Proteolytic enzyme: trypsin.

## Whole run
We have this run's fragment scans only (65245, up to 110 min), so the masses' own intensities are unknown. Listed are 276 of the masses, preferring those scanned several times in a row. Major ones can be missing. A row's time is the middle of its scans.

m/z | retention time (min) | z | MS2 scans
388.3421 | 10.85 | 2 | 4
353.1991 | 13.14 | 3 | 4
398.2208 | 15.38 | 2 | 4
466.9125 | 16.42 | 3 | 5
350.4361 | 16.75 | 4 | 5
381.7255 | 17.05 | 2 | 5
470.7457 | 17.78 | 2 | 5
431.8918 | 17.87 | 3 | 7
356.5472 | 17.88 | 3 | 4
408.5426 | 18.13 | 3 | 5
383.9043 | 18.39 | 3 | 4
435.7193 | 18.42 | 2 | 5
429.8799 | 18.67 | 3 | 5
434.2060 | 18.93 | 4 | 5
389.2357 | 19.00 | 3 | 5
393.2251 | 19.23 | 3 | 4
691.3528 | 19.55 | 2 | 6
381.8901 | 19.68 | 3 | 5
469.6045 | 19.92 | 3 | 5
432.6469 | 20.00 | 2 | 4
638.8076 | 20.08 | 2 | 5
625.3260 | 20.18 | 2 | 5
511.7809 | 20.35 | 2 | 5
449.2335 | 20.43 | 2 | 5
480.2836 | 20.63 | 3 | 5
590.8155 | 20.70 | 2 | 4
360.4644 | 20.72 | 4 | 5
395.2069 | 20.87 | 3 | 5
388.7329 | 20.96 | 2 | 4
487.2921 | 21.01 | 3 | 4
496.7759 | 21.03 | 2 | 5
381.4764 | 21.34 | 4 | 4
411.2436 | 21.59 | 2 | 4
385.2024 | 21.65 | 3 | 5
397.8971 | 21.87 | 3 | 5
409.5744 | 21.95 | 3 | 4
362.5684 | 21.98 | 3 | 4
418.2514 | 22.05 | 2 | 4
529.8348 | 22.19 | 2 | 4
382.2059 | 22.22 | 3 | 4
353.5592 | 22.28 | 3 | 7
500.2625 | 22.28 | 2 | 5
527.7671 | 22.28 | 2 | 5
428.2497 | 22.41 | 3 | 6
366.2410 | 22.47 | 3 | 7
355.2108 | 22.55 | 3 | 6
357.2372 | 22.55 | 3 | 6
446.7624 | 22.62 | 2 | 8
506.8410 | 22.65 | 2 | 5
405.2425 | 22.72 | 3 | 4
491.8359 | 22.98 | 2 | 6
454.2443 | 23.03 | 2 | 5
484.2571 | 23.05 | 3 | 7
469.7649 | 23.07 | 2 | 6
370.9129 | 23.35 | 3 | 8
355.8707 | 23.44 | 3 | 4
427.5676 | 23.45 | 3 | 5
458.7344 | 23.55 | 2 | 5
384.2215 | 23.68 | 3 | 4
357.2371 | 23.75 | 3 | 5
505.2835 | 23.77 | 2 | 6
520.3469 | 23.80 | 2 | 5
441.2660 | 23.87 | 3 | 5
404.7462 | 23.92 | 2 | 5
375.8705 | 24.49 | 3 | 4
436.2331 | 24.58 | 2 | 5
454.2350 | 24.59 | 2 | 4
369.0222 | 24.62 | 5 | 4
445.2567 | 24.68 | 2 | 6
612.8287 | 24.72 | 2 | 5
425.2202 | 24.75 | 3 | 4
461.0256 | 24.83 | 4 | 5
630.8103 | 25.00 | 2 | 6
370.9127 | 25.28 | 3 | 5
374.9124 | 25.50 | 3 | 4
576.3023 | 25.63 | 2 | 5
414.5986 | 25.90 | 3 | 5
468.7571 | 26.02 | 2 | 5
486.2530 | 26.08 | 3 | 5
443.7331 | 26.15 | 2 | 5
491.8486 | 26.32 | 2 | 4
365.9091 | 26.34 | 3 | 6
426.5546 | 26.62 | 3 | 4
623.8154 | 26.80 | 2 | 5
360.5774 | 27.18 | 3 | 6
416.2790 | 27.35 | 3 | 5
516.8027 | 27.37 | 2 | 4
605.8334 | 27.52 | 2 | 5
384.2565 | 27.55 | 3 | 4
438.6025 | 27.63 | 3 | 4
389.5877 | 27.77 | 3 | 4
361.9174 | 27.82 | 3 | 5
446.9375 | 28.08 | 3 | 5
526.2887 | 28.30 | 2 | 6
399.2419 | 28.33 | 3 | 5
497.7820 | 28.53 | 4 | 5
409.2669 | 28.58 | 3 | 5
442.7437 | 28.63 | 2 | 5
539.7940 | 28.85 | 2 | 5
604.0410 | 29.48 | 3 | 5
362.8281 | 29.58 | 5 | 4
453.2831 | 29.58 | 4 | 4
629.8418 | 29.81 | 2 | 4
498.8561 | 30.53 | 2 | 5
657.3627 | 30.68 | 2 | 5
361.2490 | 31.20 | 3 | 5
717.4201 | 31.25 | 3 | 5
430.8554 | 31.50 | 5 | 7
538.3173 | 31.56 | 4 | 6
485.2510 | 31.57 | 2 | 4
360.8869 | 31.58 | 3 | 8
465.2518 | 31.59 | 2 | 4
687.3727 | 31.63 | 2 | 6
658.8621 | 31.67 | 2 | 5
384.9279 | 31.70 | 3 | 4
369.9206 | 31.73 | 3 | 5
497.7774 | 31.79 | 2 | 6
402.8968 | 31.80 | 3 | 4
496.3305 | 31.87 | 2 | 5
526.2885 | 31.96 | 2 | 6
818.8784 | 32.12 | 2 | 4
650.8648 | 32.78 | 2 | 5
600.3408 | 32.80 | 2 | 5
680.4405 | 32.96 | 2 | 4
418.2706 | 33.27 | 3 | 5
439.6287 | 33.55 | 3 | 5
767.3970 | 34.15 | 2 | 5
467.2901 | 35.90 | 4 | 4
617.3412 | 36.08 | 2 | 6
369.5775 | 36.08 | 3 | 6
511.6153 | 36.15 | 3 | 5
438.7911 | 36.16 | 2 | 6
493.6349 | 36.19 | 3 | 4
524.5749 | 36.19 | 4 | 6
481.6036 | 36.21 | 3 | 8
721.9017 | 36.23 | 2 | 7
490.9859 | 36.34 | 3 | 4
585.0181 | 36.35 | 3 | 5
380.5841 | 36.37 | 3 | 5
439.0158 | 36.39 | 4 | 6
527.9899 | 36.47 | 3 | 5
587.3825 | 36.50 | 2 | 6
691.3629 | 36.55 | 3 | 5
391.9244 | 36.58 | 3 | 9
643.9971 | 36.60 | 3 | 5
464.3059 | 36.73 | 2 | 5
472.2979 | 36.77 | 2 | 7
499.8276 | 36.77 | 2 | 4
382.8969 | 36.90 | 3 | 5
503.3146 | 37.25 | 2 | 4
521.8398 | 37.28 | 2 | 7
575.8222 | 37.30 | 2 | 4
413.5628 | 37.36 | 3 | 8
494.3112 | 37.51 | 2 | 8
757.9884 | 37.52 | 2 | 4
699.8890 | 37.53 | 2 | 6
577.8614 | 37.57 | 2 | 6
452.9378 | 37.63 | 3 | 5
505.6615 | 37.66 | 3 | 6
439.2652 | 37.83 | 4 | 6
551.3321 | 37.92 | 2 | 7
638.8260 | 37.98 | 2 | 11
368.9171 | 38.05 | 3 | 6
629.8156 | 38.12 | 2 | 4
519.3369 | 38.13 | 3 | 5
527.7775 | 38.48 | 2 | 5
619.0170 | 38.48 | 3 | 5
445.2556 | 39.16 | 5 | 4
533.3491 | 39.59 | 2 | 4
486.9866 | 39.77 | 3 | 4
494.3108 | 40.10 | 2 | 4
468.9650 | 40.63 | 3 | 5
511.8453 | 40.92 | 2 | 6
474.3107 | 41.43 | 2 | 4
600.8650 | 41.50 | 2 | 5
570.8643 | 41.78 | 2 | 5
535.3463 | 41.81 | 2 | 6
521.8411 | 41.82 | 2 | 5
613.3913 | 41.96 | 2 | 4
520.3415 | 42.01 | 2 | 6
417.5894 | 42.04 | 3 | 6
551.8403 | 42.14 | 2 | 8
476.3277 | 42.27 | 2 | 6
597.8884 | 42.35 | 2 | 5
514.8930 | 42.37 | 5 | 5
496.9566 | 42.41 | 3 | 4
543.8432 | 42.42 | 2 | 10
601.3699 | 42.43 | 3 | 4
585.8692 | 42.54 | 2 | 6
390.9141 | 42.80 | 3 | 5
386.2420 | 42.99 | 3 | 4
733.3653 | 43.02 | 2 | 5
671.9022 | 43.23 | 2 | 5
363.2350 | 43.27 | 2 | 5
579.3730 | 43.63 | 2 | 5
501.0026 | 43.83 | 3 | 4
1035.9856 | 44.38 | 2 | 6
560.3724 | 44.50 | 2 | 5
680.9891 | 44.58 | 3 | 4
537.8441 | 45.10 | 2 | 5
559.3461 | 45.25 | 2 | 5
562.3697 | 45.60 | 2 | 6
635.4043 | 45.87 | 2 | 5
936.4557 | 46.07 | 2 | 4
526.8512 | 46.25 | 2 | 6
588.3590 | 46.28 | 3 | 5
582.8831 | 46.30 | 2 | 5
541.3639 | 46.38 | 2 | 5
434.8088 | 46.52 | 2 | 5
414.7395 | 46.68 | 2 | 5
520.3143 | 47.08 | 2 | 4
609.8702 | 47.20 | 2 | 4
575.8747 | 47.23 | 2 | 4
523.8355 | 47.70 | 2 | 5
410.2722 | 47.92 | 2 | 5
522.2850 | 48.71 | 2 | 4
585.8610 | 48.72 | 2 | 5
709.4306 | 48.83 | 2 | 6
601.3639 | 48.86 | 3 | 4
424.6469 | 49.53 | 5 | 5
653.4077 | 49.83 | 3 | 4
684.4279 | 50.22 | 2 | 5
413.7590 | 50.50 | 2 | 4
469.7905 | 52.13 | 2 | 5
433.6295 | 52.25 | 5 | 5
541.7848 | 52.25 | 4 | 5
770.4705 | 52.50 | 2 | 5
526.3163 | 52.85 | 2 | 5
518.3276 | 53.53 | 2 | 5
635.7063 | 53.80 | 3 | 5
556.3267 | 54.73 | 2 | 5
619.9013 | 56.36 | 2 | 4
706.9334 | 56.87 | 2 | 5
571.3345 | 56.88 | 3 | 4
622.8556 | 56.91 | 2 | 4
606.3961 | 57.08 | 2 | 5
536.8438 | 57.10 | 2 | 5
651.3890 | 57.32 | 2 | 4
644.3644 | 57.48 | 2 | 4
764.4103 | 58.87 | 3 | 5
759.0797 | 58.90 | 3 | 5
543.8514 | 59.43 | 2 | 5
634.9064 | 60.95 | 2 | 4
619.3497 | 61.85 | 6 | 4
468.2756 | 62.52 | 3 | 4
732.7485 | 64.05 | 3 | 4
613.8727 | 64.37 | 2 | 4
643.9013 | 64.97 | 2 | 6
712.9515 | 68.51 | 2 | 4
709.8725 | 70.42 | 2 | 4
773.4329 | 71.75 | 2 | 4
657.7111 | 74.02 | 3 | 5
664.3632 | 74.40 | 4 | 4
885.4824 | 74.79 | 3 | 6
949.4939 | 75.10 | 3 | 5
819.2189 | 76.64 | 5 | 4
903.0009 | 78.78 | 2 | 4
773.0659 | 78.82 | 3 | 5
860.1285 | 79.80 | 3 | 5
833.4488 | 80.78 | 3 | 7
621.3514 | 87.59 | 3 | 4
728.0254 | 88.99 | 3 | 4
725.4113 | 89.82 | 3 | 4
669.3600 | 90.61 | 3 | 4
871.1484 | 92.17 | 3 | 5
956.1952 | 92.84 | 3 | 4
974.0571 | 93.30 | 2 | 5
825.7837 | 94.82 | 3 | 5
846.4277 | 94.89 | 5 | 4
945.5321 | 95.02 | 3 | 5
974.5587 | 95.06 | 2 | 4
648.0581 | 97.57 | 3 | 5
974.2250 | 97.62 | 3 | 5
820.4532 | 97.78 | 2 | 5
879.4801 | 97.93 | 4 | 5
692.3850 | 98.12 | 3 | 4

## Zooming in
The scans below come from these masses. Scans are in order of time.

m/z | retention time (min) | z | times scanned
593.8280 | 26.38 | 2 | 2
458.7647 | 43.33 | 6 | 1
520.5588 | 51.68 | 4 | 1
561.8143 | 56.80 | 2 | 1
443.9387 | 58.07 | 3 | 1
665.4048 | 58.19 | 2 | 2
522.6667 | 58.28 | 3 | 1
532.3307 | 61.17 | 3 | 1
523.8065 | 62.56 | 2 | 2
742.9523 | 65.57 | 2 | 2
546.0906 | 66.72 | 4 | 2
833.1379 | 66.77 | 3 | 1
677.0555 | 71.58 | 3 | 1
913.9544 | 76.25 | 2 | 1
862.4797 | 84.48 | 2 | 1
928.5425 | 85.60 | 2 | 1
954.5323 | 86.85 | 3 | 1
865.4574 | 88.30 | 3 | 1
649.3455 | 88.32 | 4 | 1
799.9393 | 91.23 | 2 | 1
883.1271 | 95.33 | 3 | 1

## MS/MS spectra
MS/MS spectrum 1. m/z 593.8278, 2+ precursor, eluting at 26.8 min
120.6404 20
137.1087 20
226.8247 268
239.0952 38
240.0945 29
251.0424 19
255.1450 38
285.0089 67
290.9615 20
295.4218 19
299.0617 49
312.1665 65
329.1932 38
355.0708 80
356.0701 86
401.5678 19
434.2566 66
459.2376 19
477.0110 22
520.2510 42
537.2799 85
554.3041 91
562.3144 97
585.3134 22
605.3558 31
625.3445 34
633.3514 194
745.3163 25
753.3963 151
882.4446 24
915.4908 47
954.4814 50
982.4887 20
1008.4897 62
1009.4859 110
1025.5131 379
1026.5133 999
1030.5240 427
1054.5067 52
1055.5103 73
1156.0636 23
Identified fragments: {"329.19": "y3 +GPR", "554.30": "y5 +PQ", "625.34": "y6 +A", "753.40": "y7 +Q", "434.26": "b1 +[TMTpro]-E", "562.31": "b2 +Q", "633.35": "b3 +A", "915.49": "b6 +PQG", "255.15": "y2-17", "312.17": "y3-17", "537.28": "y5-17", "605.36": "a3", "585.31": "p-17(2+)"}
Shortlist:
#1 [TMTpro]-EQAPQGPR	very high

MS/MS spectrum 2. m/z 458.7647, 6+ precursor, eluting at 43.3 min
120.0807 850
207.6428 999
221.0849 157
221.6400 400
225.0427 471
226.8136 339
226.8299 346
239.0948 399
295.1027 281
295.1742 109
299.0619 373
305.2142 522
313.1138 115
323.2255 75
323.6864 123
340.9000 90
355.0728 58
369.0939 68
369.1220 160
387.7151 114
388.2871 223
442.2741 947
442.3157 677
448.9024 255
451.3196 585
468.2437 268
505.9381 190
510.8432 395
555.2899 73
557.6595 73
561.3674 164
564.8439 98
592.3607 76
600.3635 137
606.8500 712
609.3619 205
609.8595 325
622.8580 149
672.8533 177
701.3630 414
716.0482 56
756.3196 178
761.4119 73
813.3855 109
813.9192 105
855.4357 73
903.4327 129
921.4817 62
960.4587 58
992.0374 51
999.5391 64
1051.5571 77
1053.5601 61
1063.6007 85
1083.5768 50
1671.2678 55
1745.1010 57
Identified fragments: {"451.32": "y1 +K[TMTpro]", "442.32": "y2(2+) +K[TMTpro]", "510.84": "y3(2+) +H", "340.90": "y3(3+)", "561.37": "y4(2+) +T", "442.27": "b1 +[TMTpro]-H", "221.64": "b1(2+)", "295.17": "b2(2+) +F", "323.69": "b3(2+) +G", "387.72": "b4(2+) +Q", "672.85": "b9(2+)", "448.90": "b9(3+)", "701.36": "b10(2+) +G", "813.92": "b12(2+) +PQ", "855.44": "b13-18(2+)", "120.08": "Imm-F", "305.21": "intact tag"}
Shortlist:
#1 [TMTpro]-HFGQAIRDDGPQTHK[TMTpro]K[TMTpro]	very high

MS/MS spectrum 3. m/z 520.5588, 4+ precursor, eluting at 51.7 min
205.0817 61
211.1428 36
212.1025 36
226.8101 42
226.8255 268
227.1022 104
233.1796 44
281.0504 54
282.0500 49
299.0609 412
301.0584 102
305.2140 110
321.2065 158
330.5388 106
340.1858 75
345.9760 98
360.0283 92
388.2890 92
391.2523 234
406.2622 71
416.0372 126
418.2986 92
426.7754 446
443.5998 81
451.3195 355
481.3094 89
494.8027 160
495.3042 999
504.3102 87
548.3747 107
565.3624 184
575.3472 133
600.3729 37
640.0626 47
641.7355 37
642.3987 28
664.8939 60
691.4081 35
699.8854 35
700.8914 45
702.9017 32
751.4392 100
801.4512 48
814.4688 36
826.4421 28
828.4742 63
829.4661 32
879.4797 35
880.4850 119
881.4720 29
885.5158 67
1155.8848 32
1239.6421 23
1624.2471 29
Identified fragments: {"451.32": "y1 +K[TMTpro]", "565.36": "y2 +N", "751.44": "y3 +W", "880.49": "y4 +E", "426.78": "b2(2+) +[TMTpro]-K[TMTpro]D", "495.30": "b3(2+) +H", "330.54": "b3(3+)", "600.37": "b5(2+) +PI", "664.89": "b6(2+) +E", "443.60": "b6(3+)", "211.14": "internal-PI", "340.19": "internal-PIE", "305.21": "intact tag"}
Shortlist:
#1 [TMTpro]-K[TMTpro]DHPIEWNK[TMTpro]	very high

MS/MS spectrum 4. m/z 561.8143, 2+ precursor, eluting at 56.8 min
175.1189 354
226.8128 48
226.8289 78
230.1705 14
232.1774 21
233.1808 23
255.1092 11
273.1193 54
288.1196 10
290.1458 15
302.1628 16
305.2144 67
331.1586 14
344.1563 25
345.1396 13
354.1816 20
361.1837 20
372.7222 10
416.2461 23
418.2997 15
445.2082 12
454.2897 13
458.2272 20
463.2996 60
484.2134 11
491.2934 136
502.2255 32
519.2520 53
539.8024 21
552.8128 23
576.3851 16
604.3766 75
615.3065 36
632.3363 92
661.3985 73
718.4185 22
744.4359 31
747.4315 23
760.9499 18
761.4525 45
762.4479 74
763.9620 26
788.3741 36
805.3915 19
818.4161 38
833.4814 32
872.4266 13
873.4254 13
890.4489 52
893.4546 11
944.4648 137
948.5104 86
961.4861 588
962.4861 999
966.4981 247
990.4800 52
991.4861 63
Identified fragments: {"175.12": "y1 +R", "290.15": "y2 +D", "361.18": "y3 +A", "519.25": "y5 +GT", "632.34": "y6 +L", "491.29": "b1 +[TMTpro]-W", "604.38": "b2 +L", "661.40": "b3 +G", "762.45": "b4 +T", "833.48": "b5 +A", "948.51": "b6 +D", "273.12": "y2-17", "344.16": "y3-17", "445.21": "y4-17", "502.23": "y5-17", "615.31": "y6-17", "744.44": "b4-18", "463.30": "a1", "576.39": "a2", "552.81": "p-18(2+)", "288.12": "internal-TAD", "345.14": "internal-GTAD", "305.21": "intact tag"}
Shortlist:
#1 [TMTpro]-WLGTADR	very high

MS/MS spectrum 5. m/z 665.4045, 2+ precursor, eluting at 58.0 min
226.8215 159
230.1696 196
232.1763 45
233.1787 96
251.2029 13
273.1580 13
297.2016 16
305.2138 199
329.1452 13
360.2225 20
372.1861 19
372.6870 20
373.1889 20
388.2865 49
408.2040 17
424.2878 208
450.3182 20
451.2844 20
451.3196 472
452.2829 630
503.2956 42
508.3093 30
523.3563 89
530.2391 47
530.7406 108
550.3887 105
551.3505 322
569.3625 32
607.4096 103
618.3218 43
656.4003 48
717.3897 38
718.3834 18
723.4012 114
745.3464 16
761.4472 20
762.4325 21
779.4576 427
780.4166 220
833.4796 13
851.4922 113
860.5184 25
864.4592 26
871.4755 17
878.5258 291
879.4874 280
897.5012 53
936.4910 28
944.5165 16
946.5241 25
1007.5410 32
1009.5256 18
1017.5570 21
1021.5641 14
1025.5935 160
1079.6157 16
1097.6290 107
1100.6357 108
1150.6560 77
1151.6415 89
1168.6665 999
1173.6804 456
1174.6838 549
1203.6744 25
Identified fragments: {"451.32": "y1 +K[TMTpro]", "550.39": "y2 +V", "607.41": "y3 +G", "779.46": "y5 +DG", "878.53": "y6 +V", "452.28": "b1 +[TMTpro]-F", "551.35": "b2 +V", "723.40": "b4 +DG", "780.42": "b5 +G", "879.49": "b6 +V", "761.45": "y5-18", "762.43": "y5-17", "860.52": "y6-18", "424.29": "a1", "523.36": "a2", "851.49": "a6", "656.40": "p-18(2+)", "329.15": "internal-VDGG", "305.21": "intact tag"}
Shortlist:
#1 [TMTpro]-FVDGGVK[TMTpro]	very high

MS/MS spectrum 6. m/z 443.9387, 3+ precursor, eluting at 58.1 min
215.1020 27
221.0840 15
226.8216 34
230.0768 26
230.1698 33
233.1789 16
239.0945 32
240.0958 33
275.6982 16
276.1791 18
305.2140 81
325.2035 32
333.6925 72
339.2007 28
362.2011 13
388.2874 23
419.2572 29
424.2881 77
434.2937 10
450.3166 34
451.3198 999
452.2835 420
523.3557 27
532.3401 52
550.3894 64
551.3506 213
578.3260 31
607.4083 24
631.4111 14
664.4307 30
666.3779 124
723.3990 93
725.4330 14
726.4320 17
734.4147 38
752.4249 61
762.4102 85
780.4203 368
The same neutral mass as scan 5, in a different charge state and at about the same time. The peaks in common include scan 5's b1, b2, b4, b5, y1, y2 and y3.
Identified fragments: {"451.32": "y1 +K[TMTpro]", "550.39": "y2 +V", "275.70": "y2(2+)", "607.41": "y3 +G", "664.43": "y4 +G", "452.28": "b1 +[TMTpro]-F", "551.35": "b2 +V", "666.38": "b3 +D", "723.40": "b4 +G", "780.42": "b5 +G", "434.29": "y1-17", "762.41": "b5-18", "424.29": "a1", "523.36": "a2", "752.42": "a5", "215.10": "internal-VD", "230.08": "internal-DGG", "305.21": "intact tag"}
Shortlist:
#1 [TMTpro]-FVDGGVK[TMTpro]	very high

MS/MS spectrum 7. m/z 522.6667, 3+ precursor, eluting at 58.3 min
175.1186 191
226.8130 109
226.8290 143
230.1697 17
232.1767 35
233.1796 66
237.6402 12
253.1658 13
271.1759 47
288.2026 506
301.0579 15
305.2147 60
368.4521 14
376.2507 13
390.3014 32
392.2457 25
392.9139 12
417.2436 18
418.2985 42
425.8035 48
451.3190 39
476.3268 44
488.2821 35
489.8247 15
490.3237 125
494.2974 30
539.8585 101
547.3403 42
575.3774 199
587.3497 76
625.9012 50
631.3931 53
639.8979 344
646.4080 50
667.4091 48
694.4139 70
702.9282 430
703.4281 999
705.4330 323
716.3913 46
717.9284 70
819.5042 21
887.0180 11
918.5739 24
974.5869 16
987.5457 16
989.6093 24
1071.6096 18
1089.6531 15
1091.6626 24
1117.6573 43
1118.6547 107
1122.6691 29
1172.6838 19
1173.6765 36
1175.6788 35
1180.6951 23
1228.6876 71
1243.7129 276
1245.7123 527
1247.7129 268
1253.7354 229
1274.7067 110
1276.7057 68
Identified fragments: {"175.12": "y1 +R", "288.20": "y2 +I", "417.24": "y3 +E", "488.28": "y4 +A", "587.35": "y5 +V", "716.39": "y6 +E", "418.30": "b1 +[TMTpro]-L", "425.80": "b2(2+) +K[TMTpro]", "490.32": "b3(2+) +E", "539.86": "b4(2+) +V", "575.38": "b5(2+) +A", "639.90": "b6(2+) +E", "271.18": "y2-17", "390.30": "a1", "305.21": "intact tag"}
Shortlist:
#1 [TMTpro]-LK[TMTpro]EVAEIR	very high

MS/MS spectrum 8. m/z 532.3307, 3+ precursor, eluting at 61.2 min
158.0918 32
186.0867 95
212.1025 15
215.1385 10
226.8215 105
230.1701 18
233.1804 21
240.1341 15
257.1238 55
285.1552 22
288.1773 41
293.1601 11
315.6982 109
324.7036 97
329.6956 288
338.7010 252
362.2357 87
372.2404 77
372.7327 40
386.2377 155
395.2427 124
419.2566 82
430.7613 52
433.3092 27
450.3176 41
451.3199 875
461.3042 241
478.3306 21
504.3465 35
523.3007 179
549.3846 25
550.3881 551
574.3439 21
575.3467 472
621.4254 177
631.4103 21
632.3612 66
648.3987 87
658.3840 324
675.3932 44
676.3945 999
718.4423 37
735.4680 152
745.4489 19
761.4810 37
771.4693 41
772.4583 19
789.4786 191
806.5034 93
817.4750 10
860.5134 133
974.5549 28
Identified fragments: {"451.32": "y1 +K[TMTpro]", "550.39": "y2 +V", "621.43": "y3 +A", "735.47": "y4 +N", "806.50": "y5 +A", "362.24": "b1 +[TMTpro]-G", "461.30": "b2 +V", "575.35": "b3 +N", "676.39": "b4 +T", "789.48": "b5 +L", "860.51": "b6 +A", "974.55": "b7 +N", "718.44": "y4-17", "395.24": "y5-17(2+)", "658.38": "b4-18", "771.47": "b5-18", "772.46": "b5-17", "433.31": "a2", "648.40": "a4", "761.48": "a5", "158.09": "internal-AN-28", "186.09": "internal-AN", "215.14": "internal-TL", "257.12": "internal-ANA", "285.16": "internal-NAV"}
Shortlist:
#1 [TMTpro]-GVNTLANAVK[TMTpro]	very high

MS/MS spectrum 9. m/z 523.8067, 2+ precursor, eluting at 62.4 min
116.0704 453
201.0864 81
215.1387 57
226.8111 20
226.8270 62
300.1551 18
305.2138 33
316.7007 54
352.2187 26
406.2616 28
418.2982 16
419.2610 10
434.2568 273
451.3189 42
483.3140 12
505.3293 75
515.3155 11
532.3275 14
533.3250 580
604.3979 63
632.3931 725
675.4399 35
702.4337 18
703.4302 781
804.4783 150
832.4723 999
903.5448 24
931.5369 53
Identified fragments: {"116.07": "y1 +P", "215.14": "y2 +V", "434.26": "b1 +[TMTpro]-E", "533.33": "b2 +V", "632.39": "b3 +V", "703.43": "b4 +A", "832.47": "b5 +E", "931.54": "b6 +V", "515.32": "b2-18", "406.26": "a1", "505.33": "a2", "604.40": "a3", "675.44": "a4", "804.48": "a5", "903.54": "a6", "201.09": "internal-AE", "300.16": "internal-VAE", "305.21": "intact tag"}
Shortlist:
#1 [TMTpro]-EVVAEVP	high

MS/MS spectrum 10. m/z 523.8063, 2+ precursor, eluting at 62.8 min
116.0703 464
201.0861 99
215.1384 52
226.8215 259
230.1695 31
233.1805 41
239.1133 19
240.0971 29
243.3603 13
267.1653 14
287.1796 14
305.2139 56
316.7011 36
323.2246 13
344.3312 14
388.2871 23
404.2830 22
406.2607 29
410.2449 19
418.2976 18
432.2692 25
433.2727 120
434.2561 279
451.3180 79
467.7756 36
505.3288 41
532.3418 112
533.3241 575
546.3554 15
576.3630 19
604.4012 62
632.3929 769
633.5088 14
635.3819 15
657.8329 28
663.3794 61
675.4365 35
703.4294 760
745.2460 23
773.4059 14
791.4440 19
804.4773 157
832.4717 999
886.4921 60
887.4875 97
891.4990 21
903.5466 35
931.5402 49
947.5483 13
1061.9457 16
Same precursor as scan 9 and at about the same time. Shared peaks include scan 9's b1, b2, b3, b4, b5, b6, y1 and y2.
Identified fragments: {"116.07": "y1 +P", "215.14": "y2 +V", "434.26": "b1 +[TMTpro]-E", "533.32": "b2 +V", "632.39": "b3 +V", "703.43": "b4 +A", "832.47": "b5 +E", "931.54": "b6 +V", "406.26": "a1", "505.33": "a2", "604.40": "a3", "675.44": "a4", "804.48": "a5", "903.55": "a6", "201.09": "internal-AE", "305.21": "intact tag"}
Shortlist:
#1 [TMTpro]-EVVAEVP	moderate

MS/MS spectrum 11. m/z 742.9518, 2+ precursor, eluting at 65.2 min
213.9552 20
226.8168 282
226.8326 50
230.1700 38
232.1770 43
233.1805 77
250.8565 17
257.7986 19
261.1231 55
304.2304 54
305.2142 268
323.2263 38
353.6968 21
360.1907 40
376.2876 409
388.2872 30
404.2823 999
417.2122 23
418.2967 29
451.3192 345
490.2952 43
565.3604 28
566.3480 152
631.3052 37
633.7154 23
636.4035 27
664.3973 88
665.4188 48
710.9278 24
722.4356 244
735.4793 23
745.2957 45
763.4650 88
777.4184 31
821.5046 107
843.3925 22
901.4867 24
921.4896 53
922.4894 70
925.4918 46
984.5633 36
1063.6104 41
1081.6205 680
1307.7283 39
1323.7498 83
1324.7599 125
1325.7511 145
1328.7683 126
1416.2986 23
Identified fragments: {"451.32": "y1 +K[TMTpro]", "566.35": "y2 +D", "665.42": "y3 +V", "722.44": "y4 +G", "821.50": "y5 +V", "984.56": "y6 +Y", "1081.62": "y7 +P", "404.28": "b1 +[TMTpro]-V", "664.40": "b3 +PY", "763.47": "b4 +V", "1063.61": "y7-18", "376.29": "a1", "636.40": "a3", "261.12": "internal-PY", "360.19": "internal-PYV", "417.21": "internal-PYVG", "631.31": "internal-PYVGVD", "305.21": "intact tag"}
Shortlist:
#1 [TMTpro]-VPYVGVDK[TMTpro]	very high

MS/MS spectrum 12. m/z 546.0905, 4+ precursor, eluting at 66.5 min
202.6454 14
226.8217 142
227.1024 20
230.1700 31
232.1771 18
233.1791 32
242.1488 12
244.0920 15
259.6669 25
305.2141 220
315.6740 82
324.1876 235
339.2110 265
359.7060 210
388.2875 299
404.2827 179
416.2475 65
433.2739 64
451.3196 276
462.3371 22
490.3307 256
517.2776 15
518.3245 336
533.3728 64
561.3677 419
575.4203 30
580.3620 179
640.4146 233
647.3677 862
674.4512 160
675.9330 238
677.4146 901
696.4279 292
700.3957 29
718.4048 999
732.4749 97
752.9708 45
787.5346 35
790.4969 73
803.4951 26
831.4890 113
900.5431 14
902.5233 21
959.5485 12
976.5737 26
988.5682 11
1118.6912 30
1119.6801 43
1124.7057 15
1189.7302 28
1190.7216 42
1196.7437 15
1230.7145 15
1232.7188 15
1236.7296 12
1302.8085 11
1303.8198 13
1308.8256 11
Identified fragments: {"451.32": "y1 +K[TMTpro]", "580.36": "y2 +E", "677.41": "y3 +P", "339.21": "y3(2+)", "790.50": "y4 +L", "640.41": "y6(2+) +GK[TMTpro]", "675.93": "y7(2+) +A", "732.47": "y8(2+) +L", "404.28": "b1 +[TMTpro]-V", "518.32": "b2 +N", "647.37": "b3 +E", "718.40": "b4 +A", "831.49": "b5 +L", "902.52": "b6 +A", "959.55": "b7 +G", "696.43": "b8(2+) +K[TMTpro]", "752.97": "b9(2+) +L", "700.40": "b4-18", "490.33": "a2", "803.50": "a5", "227.10": "internal-PE", "242.15": "internal-LAG", "244.09": "internal-NE", "561.37": "internal-AGK[TMTpro]", "674.45": "internal-LAGK[TMTpro]", "305.21": "intact tag"}
Shortlist:
#1 [TMTpro]-VNEALAGK[TMTpro]LPEK[TMTpro]	very high

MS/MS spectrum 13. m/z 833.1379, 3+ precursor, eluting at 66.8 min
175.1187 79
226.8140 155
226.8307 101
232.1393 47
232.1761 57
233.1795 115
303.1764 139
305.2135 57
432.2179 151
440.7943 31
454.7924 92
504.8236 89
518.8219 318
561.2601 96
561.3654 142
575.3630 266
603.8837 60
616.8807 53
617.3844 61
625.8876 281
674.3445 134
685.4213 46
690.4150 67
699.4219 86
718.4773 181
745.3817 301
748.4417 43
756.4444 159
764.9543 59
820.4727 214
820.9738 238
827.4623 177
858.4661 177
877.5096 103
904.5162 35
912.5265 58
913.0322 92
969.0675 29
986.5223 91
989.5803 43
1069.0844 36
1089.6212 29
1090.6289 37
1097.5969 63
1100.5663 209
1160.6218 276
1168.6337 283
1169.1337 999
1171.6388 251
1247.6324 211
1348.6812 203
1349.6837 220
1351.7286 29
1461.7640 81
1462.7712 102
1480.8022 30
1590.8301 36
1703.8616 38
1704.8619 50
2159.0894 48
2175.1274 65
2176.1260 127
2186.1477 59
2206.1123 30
Identified fragments: {"175.12": "y1 +R", "232.14": "y2 +G", "303.18": "y3 +A", "432.22": "y4 +E", "561.26": "y5 +E", "674.34": "y6 +L", "745.38": "y7 +A", "858.47": "y8 +I", "986.52": "y9 +Q", "1100.57": "y10 +N", "1247.63": "y11 +F", "1348.68": "y12 +T", "1461.76": "y13 +L", "1703.86": "y15 +NQ", "454.79": "b3(2+) +[TMTpro]-GK[TMTpro]N", "518.82": "b4(2+) +Q", "575.36": "b5(2+) +L", "625.89": "b6(2+) +T", "699.42": "b7(2+) +F", "756.44": "b8(2+) +N", "820.47": "b9(2+) +Q", "912.53": "b11(2+) +IA", "969.07": "b12(2+) +L", "616.88": "b6-18(2+)", "690.42": "b7-18(2+)", "827.46": "p-17(3+)", "305.21": "intact tag", "617.38": "b6-18(2+) M+1", "820.97": "b9(2+) M+1", "913.03": "b11(2+) M+1", "1349.68": "y12 M+1", "1462.77": "y13 M+1", "1704.86": "y15 M+1"}
Shortlist:
#1 [TMTpro]-GK[TMTpro]NQLTFNQIALEEAGR	very high

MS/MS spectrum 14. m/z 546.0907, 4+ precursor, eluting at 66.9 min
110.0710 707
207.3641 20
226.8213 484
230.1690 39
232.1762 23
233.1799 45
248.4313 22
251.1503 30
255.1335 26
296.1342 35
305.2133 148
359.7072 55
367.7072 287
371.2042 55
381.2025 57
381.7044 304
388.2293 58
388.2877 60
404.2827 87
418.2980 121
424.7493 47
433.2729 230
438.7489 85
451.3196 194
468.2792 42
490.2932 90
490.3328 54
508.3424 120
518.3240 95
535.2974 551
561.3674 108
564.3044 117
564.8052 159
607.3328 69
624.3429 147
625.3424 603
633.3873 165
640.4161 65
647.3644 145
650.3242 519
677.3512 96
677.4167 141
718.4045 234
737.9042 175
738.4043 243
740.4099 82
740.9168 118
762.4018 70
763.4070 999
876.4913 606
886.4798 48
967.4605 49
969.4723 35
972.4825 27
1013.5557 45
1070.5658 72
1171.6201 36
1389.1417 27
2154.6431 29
Same precursor as scan 12 and at about the same time. The peaks in common include scan 12's b1, b2, b3, b4, y1, y3 and y6(2+).
Identified fragments: {"451.32": "y1 +K[TMTpro]", "677.42": "y3 +PE", "640.42": "y6(2+) +GK[TMTpro]L", "404.28": "b1 +[TMTpro]-V", "518.32": "b2 +N", "647.36": "b3 +E", "718.40": "b4 +A", "490.33": "a2", "305.21": "intact tag"}
Shortlist:
#1 [TMTpro]-VNEALAGK[TMTpro]LPEK[TMTpro]	high
Probably co-isolated: [TMTpro]-YTGHLIDFNVR [z=3] - y3 388.23, y4 535.30, y5 650.32, b4 763.41, b5 876.49, y8 1013.56, y10 1171.62

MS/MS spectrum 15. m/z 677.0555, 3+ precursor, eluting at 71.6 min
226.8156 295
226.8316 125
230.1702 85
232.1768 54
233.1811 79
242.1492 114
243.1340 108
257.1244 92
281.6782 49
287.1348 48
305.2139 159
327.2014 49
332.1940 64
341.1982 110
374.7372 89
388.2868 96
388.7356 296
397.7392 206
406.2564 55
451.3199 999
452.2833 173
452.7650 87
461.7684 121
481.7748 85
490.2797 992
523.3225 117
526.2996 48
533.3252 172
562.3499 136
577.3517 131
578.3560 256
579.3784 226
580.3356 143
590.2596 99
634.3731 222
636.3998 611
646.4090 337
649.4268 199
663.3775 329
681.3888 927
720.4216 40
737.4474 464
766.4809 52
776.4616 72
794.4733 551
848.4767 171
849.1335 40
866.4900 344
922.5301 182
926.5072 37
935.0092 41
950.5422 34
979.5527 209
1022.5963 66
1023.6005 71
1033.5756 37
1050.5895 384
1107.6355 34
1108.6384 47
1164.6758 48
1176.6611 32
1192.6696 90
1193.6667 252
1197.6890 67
Identified fragments: {"451.32": "y1 +K[TMTpro]", "579.38": "y2 +Q", "636.40": "y3 +G", "737.45": "y4 +T", "866.49": "y5 +E", "1107.64": "y8 +GAI", "452.28": "b1 +[TMTpro]-F", "523.32": "b2 +A", "580.34": "b3 +G", "681.39": "b4 +T", "794.47": "b5 +L", "922.53": "b6 +Q", "979.55": "b7 +G", "1050.59": "b8 +A", "562.35": "y2-17", "281.68": "y2-17(2+)", "720.42": "y4-17", "848.48": "y5-18", "481.77": "y6-17(2+)", "663.38": "b4-18", "776.46": "b5-18", "766.48": "a5", "1022.60": "a8", "242.15": "internal-LQ", "243.13": "internal-IE", "257.12": "internal-QGA", "287.13": "internal-TGQ", "305.21": "intact tag", "1023.60": "a8 M+1"}
Shortlist:
#1 [TMTpro]-FAGTLQGAIETGQK[TMTpro]	very high

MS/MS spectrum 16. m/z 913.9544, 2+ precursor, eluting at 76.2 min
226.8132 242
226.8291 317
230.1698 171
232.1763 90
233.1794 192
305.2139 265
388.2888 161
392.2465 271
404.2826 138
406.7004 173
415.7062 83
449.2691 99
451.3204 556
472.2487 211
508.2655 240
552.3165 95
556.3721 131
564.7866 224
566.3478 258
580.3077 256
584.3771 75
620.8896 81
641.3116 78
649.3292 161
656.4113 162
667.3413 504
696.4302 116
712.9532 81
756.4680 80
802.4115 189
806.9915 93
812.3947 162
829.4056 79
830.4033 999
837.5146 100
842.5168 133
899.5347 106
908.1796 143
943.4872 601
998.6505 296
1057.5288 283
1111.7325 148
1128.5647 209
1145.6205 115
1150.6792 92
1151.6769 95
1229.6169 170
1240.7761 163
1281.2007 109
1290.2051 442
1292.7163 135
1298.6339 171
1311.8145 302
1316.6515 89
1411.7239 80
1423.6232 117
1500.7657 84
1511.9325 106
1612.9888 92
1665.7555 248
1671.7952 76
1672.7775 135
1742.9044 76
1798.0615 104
Identified fragments: {"508.27": "y3 +FWR", "1423.62": "y11", "404.28": "b1 +[TMTpro]-V", "305.21": "intact tag"}
Shortlist:
#1 [TMTpro]-VTTYTGNYDFWR	very low
Probably co-isolated: [TMTpro]-SGMSYINATSIAEIK[TMTpro]DK[TMTpro] [z=3] - b2 449.27, y1 451.32, y2 566.35, b3 580.31, b4 667.34, b5 830.40, b6 943.49, y3 998.65, b7 1057.53, y4 1111.73, b8 1128.56, b9 1229.62, y5 1240.78, y6 1311.81, b10 1316.65, b12 1500.77, y8 1511.93, b14 1742.90, y11 1798.06

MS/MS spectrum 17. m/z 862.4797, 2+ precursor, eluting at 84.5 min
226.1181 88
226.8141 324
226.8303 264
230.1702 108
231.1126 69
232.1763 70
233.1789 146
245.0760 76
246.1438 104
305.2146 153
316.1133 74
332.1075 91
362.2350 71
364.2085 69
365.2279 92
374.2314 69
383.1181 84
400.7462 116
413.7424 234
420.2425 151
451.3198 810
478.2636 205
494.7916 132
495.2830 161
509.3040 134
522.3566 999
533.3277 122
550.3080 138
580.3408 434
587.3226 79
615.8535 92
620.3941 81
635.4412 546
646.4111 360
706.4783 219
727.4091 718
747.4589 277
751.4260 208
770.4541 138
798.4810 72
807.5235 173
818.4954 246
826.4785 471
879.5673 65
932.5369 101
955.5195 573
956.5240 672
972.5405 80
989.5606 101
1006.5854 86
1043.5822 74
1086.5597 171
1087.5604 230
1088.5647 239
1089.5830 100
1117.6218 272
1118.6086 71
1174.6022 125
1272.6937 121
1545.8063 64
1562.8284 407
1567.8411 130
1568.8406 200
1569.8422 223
Identified fragments: {"246.14": "y2 +VQ", "420.24": "b1 +[TMTpro]-D", "533.33": "b2 +L", "646.41": "b3 +L", "747.46": "b4 +T", "818.50": "b5 +A", "932.54": "b6 +N", "989.56": "b7 +G", "1117.62": "b8 +Q", "1174.60": "y11-17", "972.54": "b7-17", "305.21": "intact tag"}
Shortlist:
#1 [TMTpro]-DLLTANGQIFTVQ	high

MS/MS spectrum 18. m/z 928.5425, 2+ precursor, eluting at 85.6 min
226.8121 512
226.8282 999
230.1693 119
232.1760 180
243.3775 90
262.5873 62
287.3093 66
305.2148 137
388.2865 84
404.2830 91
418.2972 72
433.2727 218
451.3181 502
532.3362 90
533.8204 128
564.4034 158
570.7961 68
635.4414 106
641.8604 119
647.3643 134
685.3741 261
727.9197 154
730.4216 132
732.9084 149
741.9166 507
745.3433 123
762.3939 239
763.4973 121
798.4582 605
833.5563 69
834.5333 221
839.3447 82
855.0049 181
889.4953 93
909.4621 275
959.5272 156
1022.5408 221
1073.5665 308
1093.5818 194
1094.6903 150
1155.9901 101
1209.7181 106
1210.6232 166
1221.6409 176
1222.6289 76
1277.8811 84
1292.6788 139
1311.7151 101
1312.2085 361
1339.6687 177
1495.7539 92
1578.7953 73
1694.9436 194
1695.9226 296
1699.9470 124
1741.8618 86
Identified fragments: {"451.32": "y1 +K[TMTpro]", "564.40": "y2 +L", "635.44": "y3 +A", "763.50": "y4 +Q", "834.53": "y5 +A", "1094.69": "y7 +FL", "1209.72": "y8 +D", "433.27": "b1 +[TMTpro]-Q", "532.34": "b2 +V", "647.36": "b3 +D", "762.39": "b4 +D", "909.46": "b5 +F", "1022.54": "b6 +L", "1093.58": "b7 +A", "1221.64": "b8 +Q", "1292.68": "b9 +A", "305.21": "intact tag"}
Shortlist:
#1 [TMTpro]-QVDDFLAQALK[TMTpro]	very high

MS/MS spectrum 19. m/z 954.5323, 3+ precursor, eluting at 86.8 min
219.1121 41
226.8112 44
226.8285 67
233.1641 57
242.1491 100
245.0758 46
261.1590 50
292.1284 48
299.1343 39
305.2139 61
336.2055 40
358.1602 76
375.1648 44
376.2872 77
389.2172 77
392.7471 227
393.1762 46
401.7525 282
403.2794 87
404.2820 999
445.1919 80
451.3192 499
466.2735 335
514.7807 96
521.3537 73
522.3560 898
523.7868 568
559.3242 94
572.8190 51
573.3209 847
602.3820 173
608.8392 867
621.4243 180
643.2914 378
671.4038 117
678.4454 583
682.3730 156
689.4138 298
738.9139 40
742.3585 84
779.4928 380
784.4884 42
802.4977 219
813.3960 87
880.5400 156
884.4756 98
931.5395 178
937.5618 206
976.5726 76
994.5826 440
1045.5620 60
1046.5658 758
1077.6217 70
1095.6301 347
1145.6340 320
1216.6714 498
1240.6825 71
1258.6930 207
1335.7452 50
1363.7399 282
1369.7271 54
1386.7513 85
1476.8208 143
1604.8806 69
Identified fragments: no assignments
Shortlist: no peptide assigned

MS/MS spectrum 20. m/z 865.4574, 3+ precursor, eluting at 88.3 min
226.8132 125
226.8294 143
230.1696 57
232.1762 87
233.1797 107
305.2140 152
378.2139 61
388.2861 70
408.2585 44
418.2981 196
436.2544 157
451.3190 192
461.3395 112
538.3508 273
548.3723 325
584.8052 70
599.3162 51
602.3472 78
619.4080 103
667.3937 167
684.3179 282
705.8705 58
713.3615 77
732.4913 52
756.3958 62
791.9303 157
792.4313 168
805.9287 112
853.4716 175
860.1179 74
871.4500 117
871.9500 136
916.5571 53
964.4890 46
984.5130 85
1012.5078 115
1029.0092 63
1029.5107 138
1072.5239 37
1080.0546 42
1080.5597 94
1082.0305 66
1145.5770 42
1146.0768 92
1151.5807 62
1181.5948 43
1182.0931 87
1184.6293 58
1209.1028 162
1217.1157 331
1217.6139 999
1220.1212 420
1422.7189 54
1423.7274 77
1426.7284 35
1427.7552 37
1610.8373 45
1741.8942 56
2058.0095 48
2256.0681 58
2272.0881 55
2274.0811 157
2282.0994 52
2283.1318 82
Identified fragments: {"451.32": "y1 +K[TMTpro]", "538.35": "y2 +S", "667.39": "y3 +E", "853.47": "y4 +W", "984.51": "y5 +M", "1184.63": "y7 +TV", "791.93": "y10(2+) +RLE", "1080.05": "y15(2+)", "436.25": "b1 +[TMTpro]-M", "599.32": "b2 +Y", "713.36": "b3 +N", "1012.51": "b6 +IAD", "584.81": "b7(2+) +R", "705.87": "b9(2+) +LE", "756.40": "b10(2+) +T", "1610.84": "b11 +V", "805.93": "b11(2+)", "1741.89": "b12 +M", "871.45": "b12(2+)", "964.49": "b13(2+) +W", "1029.01": "b14(2+) +E", "1072.52": "b15(2+) +S", "1151.58": "b7-17", "408.26": "a1", "305.21": "intact tag", "792.43": "y10(2+) M+1", "871.95": "b12(2+) M+1", "1029.51": "b14(2+) M+1", "1080.56": "y15(2+) M+1"}
Shortlist:
#1 [TMTpro]-MYNIADRLETVMWESK[TMTpro]	very high

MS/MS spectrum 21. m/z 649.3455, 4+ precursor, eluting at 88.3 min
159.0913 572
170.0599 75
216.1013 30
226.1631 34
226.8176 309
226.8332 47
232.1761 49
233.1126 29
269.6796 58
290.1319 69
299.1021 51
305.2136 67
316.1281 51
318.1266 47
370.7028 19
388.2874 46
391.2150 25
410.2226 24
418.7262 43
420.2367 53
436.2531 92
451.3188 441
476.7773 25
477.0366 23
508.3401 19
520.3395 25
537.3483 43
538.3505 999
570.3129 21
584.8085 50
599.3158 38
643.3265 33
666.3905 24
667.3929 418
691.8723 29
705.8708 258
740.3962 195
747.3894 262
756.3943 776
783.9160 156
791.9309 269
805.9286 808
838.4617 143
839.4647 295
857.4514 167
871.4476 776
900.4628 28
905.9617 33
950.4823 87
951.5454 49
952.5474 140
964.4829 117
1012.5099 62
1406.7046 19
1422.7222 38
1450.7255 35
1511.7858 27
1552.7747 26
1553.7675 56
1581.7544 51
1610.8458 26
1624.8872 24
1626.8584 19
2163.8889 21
The same neutral mass as scan 20, in a different charge state and at about the same time. The peaks in common include that scan's b11, b11(2+), b12(2+), b13(2+), y1, y2, y3 and y10(2+).
Identified fragments: {"451.32": "y1 +K[TMTpro]", "226.16": "y1(2+)", "538.35": "y2 +S", "269.68": "y2(2+)", "667.39": "y3 +E", "791.93": "y10(2+)", "436.25": "b1 +[TMTpro]-M", "599.32": "b2 +Y", "1012.51": "b6", "584.81": "b7(2+) +R", "705.87": "b9(2+) +LE", "1511.79": "b10 +T", "756.39": "b10(2+)", "1610.85": "b11 +V", "805.93": "b11(2+)", "871.45": "b12(2+) +M", "964.48": "b13(2+) +W", "520.34": "y2-18", "418.73": "y4-17(2+)", "747.39": "b10-18(2+)", "290.13": "internal-MW-28", "316.13": "internal-WE", "318.13": "internal-MW", "159.09": "Imm-W", "305.21": "intact tag"}
Shortlist:
#1 [TMTpro]-MYNIADRLETVMWESK[TMTpro]	very high

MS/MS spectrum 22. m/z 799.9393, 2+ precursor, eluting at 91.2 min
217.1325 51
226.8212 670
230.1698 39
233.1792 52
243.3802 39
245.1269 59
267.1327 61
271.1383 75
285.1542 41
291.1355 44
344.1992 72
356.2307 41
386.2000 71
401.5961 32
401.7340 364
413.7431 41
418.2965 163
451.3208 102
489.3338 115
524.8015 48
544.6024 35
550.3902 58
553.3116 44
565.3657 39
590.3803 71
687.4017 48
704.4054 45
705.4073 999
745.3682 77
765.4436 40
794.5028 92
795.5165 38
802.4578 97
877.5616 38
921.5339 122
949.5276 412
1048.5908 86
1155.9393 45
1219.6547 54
Identified fragments: {"267.13": "y2 +TF", "418.30": "b1 +[TMTpro]-I", "489.33": "b2 +A", "590.38": "b3 +T", "705.41": "b4 +D", "802.46": "b5 +P", "949.53": "b6 +F", "1048.59": "b7 +V", "1219.65": "b9 +GN", "687.40": "b4-18", "921.53": "a6", "217.13": "internal-PF-28", "245.13": "internal-PF", "271.14": "internal-VGN", "285.15": "internal-GNL", "386.20": "internal-GNLT"}
Shortlist:
#1 [TMTpro]-IATDPFVGNLTF	very high

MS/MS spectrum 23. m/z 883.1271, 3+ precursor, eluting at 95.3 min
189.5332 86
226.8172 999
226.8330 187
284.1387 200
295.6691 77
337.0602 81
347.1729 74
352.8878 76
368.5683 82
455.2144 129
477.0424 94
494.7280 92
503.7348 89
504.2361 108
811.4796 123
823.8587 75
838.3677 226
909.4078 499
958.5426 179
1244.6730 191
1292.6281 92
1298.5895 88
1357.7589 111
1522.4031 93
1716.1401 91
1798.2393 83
Identified fragments: {"811.48": "y7", "958.54": "y8 +F", "838.37": "b5", "909.41": "b6 +A"}
Shortlist:
#1 [TMTpro]-DESSDAPWVLGDLFANPLLQR	low

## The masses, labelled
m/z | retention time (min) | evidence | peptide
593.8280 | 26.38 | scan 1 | [TMTpro]-EQAPQGPR
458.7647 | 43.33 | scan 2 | [TMTpro]-HFGQAIRDDGPQTHK[TMTpro]K[TMTpro]
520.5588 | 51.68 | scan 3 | [TMTpro]-K[TMTpro]DHPIEWNK[TMTpro]
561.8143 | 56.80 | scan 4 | [TMTpro]-WLGTADR
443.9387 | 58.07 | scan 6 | [TMTpro]-FVDGGVK[TMTpro]
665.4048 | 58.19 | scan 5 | [TMTpro]-FVDGGVK[TMTpro]
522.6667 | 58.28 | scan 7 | [TMTpro]-LK[TMTpro]EVAEIR
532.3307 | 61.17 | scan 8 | [TMTpro]-GVNTLANAVK[TMTpro]
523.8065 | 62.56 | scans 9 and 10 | [TMTpro]-EVVAEVP
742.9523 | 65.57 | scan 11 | [TMTpro]-VPYVGVDK[TMTpro]
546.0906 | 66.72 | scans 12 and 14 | [TMTpro]-VNEALAGK[TMTpro]LPEK[TMTpro]
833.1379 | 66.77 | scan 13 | [TMTpro]-GK[TMTpro]NQLTFNQIALEEAGR
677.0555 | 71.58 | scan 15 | [TMTpro]-FAGTLQGAIETGQK[TMTpro]
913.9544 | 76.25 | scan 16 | [TMTpro]-VTTYTGNYDFWR (only a guess)
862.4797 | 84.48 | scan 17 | [TMTpro]-DLLTANGQIFTVQ
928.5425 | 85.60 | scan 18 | [TMTpro]-QVDDFLAQALK[TMTpro]
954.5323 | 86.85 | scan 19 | unknown
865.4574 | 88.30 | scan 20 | [TMTpro]-MYNIADRLETVMWESK[TMTpro]
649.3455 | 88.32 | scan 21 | [TMTpro]-MYNIADRLETVMWESK[TMTpro]
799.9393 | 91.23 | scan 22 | [TMTpro]-IATDPFVGNLTF
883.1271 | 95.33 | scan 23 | [TMTpro]-DESSDAPWVLGDLFANPLLQR (uncertain)